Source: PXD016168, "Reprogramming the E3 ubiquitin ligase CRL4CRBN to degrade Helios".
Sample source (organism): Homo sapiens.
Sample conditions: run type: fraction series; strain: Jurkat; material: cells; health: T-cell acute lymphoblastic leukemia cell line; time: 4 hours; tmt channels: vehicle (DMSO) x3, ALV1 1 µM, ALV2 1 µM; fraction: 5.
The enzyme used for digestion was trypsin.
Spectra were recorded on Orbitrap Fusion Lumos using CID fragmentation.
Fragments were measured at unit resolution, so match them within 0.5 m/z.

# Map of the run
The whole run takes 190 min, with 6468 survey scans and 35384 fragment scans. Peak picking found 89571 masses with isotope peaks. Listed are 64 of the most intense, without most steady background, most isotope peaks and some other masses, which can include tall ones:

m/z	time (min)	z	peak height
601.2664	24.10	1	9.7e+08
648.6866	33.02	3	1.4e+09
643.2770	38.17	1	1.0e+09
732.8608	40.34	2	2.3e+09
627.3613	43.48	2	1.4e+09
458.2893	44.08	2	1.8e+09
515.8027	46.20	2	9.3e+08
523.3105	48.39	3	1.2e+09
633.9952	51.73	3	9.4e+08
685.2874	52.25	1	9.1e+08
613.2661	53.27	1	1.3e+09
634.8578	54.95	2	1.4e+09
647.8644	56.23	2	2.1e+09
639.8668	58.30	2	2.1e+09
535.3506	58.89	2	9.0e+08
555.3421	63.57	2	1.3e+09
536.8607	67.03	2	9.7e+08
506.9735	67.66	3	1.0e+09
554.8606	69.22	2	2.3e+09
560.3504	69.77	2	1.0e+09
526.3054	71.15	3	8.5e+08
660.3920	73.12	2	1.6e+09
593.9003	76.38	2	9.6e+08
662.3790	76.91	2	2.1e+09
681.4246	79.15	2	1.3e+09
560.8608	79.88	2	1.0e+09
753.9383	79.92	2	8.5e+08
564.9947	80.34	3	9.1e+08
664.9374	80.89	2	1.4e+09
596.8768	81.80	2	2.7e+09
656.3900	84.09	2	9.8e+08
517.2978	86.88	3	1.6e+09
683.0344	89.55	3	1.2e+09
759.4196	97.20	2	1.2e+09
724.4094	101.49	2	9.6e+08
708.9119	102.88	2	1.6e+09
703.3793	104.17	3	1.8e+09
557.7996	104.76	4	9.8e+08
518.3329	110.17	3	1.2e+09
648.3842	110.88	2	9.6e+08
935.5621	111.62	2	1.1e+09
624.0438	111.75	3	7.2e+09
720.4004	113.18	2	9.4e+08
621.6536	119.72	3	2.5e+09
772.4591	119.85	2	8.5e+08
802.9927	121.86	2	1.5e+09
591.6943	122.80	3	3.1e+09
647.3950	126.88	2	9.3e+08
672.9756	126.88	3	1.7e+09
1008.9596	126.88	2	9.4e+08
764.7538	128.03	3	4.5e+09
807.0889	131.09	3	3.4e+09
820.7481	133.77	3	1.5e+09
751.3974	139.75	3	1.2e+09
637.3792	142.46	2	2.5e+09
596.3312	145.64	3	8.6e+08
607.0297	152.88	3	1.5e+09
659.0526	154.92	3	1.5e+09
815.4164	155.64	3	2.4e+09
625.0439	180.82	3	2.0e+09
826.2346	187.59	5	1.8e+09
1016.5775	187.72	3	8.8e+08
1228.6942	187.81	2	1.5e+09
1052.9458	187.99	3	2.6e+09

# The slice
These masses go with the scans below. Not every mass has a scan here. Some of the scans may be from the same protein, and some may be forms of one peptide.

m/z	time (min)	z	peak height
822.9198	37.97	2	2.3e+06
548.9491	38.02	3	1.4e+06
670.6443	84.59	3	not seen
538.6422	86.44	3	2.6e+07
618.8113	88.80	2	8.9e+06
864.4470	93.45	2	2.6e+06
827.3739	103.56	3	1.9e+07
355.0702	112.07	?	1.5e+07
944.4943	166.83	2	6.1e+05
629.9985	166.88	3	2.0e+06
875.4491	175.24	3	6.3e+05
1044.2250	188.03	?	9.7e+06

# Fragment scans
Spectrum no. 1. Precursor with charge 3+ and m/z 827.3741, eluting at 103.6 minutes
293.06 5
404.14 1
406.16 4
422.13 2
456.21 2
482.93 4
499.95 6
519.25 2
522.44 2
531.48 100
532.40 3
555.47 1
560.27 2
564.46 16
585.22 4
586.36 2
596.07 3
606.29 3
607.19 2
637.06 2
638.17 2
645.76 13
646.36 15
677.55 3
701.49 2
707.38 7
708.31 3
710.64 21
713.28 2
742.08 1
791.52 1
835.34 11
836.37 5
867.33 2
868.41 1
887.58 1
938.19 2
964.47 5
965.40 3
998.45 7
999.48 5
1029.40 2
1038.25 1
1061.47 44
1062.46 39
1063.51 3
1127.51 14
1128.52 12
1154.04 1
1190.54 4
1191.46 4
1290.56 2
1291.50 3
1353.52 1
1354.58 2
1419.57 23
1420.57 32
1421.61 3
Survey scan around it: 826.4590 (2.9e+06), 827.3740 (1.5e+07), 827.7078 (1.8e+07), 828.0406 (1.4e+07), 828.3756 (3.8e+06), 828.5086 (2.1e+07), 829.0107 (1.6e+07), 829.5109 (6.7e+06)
Annotated peaks: 406.16 = y3 | 482.93 = y8 2+ | 519.25 = y4 | 531.48 = y9 2+ | 560.27 = b4 | 564.46 = b8 2+ | 606.29 = y5 | 607.19 = y5 M+1 | 645.76 = b9 2+ | 677.55 = y11 2+ | 710.64 = b10 2+ | 835.34 = b6 | 836.37 = b6 M+1 | 867.33 = y7 | 964.47 = y8 | 965.40 = y8 M+1 | 998.45 = b7 | 999.48 = b7 M+1 | 1061.47 = y9 | 1127.51 = b8 | 1128.52 = b8 M+1 | 1190.54 = y10 | 1191.46 = y10 M+1 | 1290.56 = b9 | 1419.57 = b10
Interpretation: (+229.16)-DGSAFQYEYEPPC(+57.02)TSLC(+57.02)AR, 0.99

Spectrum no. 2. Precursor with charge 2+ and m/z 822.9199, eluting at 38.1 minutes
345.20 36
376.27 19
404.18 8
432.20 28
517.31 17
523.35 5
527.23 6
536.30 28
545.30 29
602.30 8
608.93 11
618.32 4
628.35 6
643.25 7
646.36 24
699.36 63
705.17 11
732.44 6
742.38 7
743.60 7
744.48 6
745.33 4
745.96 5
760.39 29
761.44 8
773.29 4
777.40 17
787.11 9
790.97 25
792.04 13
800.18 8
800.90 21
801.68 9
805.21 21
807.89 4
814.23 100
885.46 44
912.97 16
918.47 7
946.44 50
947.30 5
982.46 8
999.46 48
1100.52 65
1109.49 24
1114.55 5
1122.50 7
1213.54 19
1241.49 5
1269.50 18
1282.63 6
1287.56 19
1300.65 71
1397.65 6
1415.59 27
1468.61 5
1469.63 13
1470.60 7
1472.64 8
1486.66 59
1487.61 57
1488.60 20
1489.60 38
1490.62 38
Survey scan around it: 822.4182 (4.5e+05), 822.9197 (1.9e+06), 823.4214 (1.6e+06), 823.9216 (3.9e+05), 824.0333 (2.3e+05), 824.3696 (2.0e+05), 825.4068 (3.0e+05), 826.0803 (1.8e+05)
Annotated peaks: 345.20 = b1 | 376.27 = y1 | 404.18 = a2 | 432.20 = b2 | 517.31 = a3 | 527.23 = b3-H2O | 536.30 = y2 | 545.30 = b3 | 618.32 = a4 | 628.35 = b4-H2O | 646.36 = b4 | 699.36 = y3 | 732.44 = a5 | 742.38 = b5-H2O | 760.39 = b5 | 761.44 = b5 M+1 | 814.23 = precursor-H2O 2+ | 885.46 = y5 | 918.47 = a7 | 946.44 = b7 | 947.30 = b7 M+1 | 982.46 = y6-NH3 | 999.46 = y6 | 1100.52 = y7 | 1109.49 = b8 | 1213.54 = y8 | 1241.49 = a9 | 1269.50 = b9 | 1282.63 = y9-H2O | 1300.65 = y9
Interpretation: (+229.16)-DSLTNGEYC(+57.02)K(+229.16), 0.99

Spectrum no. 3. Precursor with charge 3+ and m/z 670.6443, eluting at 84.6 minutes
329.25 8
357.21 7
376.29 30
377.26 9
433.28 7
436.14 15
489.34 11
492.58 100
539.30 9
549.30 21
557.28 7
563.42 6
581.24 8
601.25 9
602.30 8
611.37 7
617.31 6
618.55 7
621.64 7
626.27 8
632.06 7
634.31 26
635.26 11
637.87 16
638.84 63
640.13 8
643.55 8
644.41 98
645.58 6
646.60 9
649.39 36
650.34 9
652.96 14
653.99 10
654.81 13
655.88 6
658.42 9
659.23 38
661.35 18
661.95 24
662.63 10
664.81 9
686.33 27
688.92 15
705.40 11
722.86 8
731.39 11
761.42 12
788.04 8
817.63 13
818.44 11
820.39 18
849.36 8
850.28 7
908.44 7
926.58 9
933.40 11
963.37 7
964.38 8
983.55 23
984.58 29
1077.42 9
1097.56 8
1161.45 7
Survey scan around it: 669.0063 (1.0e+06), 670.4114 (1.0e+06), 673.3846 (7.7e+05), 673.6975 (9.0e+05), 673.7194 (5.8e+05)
Annotated peaks: 436.14 = y3 | 539.30 = y8 2+ | 549.30 = y4 | 581.24 = b7 2+ | 634.31 = b3 | 635.26 = b3 M+1 | 664.81 = precursor-H2O 3+ | 686.33 = y5 | 688.92 = y10 2+ | 731.39 = b9 2+ | 788.04 = b10 2+ | 820.39 = b4 | 849.36 = y6 | 933.40 = b5 | 963.37 = y7 | 1077.42 = y8 | 1161.45 = b7
Interpretation: (+229.16)-EC(+57.02)DWLNNYHLTC(+57.02)R, 0.99

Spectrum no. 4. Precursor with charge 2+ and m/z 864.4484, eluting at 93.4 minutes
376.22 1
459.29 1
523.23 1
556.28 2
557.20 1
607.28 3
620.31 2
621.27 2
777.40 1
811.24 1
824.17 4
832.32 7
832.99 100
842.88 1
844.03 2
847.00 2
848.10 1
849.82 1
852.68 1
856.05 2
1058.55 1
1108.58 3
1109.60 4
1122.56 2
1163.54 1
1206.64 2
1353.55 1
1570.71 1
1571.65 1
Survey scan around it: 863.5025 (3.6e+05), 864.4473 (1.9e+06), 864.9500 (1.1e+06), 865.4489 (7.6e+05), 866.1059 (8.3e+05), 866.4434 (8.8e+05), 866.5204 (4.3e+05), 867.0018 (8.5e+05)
Annotated peaks: 376.22 = y1
Interpretation: (+229.16)-QM(+15.99)DSNWTLMK(+229.16), 0.75; else (+229.16)-QMDSNWTLM(+15.99)K(+229.16), 0.15

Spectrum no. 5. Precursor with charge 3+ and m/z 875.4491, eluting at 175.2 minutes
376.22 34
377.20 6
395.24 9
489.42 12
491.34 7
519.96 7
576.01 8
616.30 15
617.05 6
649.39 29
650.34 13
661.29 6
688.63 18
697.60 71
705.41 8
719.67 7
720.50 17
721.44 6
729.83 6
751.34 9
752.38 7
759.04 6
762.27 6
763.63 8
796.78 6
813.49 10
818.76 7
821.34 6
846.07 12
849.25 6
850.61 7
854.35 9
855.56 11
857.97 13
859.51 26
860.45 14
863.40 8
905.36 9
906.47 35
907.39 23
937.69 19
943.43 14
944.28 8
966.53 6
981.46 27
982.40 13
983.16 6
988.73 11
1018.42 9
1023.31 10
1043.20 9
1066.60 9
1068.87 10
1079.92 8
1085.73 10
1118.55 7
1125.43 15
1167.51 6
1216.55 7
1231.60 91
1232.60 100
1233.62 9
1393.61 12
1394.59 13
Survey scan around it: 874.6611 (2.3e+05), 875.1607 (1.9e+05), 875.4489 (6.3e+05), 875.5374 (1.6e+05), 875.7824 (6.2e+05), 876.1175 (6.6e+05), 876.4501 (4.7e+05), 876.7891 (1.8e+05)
Annotated peaks: 376.22 = y1 | 377.20 = y1 M+1 | 489.42 = y2 | 491.34 = y6 2+ | 616.30 = b8 2+ | 649.39 = y3 | 650.34 = y3 M+1 | 697.60 = y10 2+ | 720.50 = y4 | 721.44 = y4 M+1 | 729.83 = b10 2+ | 813.49 = b12-H2O 2+ | 863.40 = y5-NH3 | 906.47 = b5 | 907.39 = b5 M+1 | 981.46 = y6 | 982.40 = y6 M+1 | 988.73 = b15 2+ or y15-H2O 2+ | 1068.87 = b16 2+ | 1118.55 = b7 | 1125.43 = b17 2+ | 1167.51 = y8 | 1231.60 = b8 | 1393.61 = y10 | 1394.59 = y10 M+1
Interpretation: (+229.16)-C(+57.02)LQQFPDIPESVTC(+57.02)AC(+57.02)LK(+229.16), 0.99

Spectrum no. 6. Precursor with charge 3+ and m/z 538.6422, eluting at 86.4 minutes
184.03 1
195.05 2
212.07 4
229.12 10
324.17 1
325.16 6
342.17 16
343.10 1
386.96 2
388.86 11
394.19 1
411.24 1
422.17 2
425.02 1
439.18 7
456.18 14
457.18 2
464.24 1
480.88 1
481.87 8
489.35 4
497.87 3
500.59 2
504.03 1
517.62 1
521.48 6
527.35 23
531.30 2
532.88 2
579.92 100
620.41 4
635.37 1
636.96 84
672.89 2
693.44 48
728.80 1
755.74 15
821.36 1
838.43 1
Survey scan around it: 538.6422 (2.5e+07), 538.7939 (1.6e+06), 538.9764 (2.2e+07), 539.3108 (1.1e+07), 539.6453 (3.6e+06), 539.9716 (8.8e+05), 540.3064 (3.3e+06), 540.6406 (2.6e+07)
Annotated peaks: 212.07 = b2-NH3 | 229.12 = b2 | 325.16 = b3-NH3 | 342.17 = b3 | 388.86 = y4 2+ | 439.18 = b4-NH3 | 456.18 = b4 | 457.18 = b4 M+1 | 481.87 = y5 2+ | 497.87 = b8 2+ | 531.30 = y6 2+ | 579.92 = y7 2+ | 620.41 = y3 | 636.96 = y8 2+ | 693.44 = y9 2+
Interpretation: NNLNPVWRPFK(+229.16), 0.99

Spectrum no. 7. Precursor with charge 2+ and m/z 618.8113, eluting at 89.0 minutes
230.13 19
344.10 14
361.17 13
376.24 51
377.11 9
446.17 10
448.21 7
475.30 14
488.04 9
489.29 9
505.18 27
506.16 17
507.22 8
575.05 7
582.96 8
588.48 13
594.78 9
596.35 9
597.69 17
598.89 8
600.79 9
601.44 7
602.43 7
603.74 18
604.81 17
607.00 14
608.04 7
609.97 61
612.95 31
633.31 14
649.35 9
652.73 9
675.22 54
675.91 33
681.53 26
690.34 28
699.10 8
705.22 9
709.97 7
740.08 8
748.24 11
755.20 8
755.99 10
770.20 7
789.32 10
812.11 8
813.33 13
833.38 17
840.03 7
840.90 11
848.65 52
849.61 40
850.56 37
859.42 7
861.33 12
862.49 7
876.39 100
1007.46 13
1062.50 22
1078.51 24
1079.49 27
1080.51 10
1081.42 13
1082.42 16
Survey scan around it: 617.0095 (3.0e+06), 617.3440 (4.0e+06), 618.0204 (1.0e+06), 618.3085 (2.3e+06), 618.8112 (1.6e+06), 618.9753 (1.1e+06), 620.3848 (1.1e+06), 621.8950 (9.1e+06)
Annotated peaks: 361.17 = y2 or b1 | 448.21 = b2 | 609.97 = precursor-H2O 2+ | 633.31 = b4 | 690.34 = b5 | 789.32 = y6 | 876.39 = y7 | 1062.50 = b7
Interpretation: (+229.16)-MSANGWWR, 0.98

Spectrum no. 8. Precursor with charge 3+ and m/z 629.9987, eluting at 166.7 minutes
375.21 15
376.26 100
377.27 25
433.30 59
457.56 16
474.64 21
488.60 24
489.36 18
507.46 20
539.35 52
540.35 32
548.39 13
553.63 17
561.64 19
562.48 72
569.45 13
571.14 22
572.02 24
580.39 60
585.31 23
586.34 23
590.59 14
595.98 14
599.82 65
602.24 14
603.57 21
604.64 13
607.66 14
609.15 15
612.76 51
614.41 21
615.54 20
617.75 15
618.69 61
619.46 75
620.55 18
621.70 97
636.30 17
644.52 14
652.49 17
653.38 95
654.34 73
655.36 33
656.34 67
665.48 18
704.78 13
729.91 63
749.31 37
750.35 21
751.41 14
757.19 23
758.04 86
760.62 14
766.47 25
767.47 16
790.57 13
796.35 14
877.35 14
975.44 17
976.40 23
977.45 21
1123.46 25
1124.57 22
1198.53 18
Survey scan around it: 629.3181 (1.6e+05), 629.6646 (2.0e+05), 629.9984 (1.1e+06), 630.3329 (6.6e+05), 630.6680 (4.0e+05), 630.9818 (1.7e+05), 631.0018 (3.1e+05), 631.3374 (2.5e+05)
Annotated peaks: 376.26 = y1 | 377.27 = y1 M+1 | 539.35 = y2 | 571.14 = y7 2+ | 585.31 = b5 | 618.69 = b10 2+ | 652.49 = y8 2+ | 653.38 = y3 | 766.47 = y4 | 975.44 = b8
Interpretation: NDQNLYQVFINYK(+229.16), 0.99

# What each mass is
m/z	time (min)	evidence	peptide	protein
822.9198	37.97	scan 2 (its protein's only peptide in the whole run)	(+229.16)-DSLTNGEYC(+57.02)K(+229.16)	SLC26A2 (rests on one peptide)
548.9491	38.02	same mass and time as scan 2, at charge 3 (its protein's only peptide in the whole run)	(+229.16)-DSLTNGEYC(+57.02)K(+229.16)	SLC26A2 (rests on one peptide)
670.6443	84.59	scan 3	(+229.16)-EC(+57.02)DWLNNYHLTC(+57.02)R	XPNPEP1
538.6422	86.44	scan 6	NNLNPVWRPFK(+229.16)	CPNE3
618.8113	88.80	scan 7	(+229.16)-MSANGWWR	VAV3
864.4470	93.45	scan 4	(+229.16)-QM(+15.99)DSNWTLMK(+229.16) (site uncertain)	XPNPEP1
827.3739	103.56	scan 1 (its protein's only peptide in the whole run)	(+229.16)-DGSAFQYEYEPPC(+57.02)TSLC(+57.02)AR	ACD (rests on one peptide)
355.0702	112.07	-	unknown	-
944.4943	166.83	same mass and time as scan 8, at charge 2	NDQNLYQVFINYK(+229.16)	VAV3
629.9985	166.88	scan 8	NDQNLYQVFINYK(+229.16)	VAV3
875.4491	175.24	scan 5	(+229.16)-C(+57.02)LQQFPDIPESVTC(+57.02)AC(+57.02)LK(+229.16)	NOL11
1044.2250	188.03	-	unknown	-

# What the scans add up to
- Scans 3 and 4: 2 peptides of Xaa-Pro aminopeptidase 1 (XPNPEP1, Q9NQW7). These scans cover residues 85-94 and 581-593 of its 623 residues.
- Scans 7 and 8: 2 peptides of Guanine nucleotide exchange factor VAV3 (VAV3, Q9UKW4). These scans cover residues 260-272 and 821-828 of its 847 residues.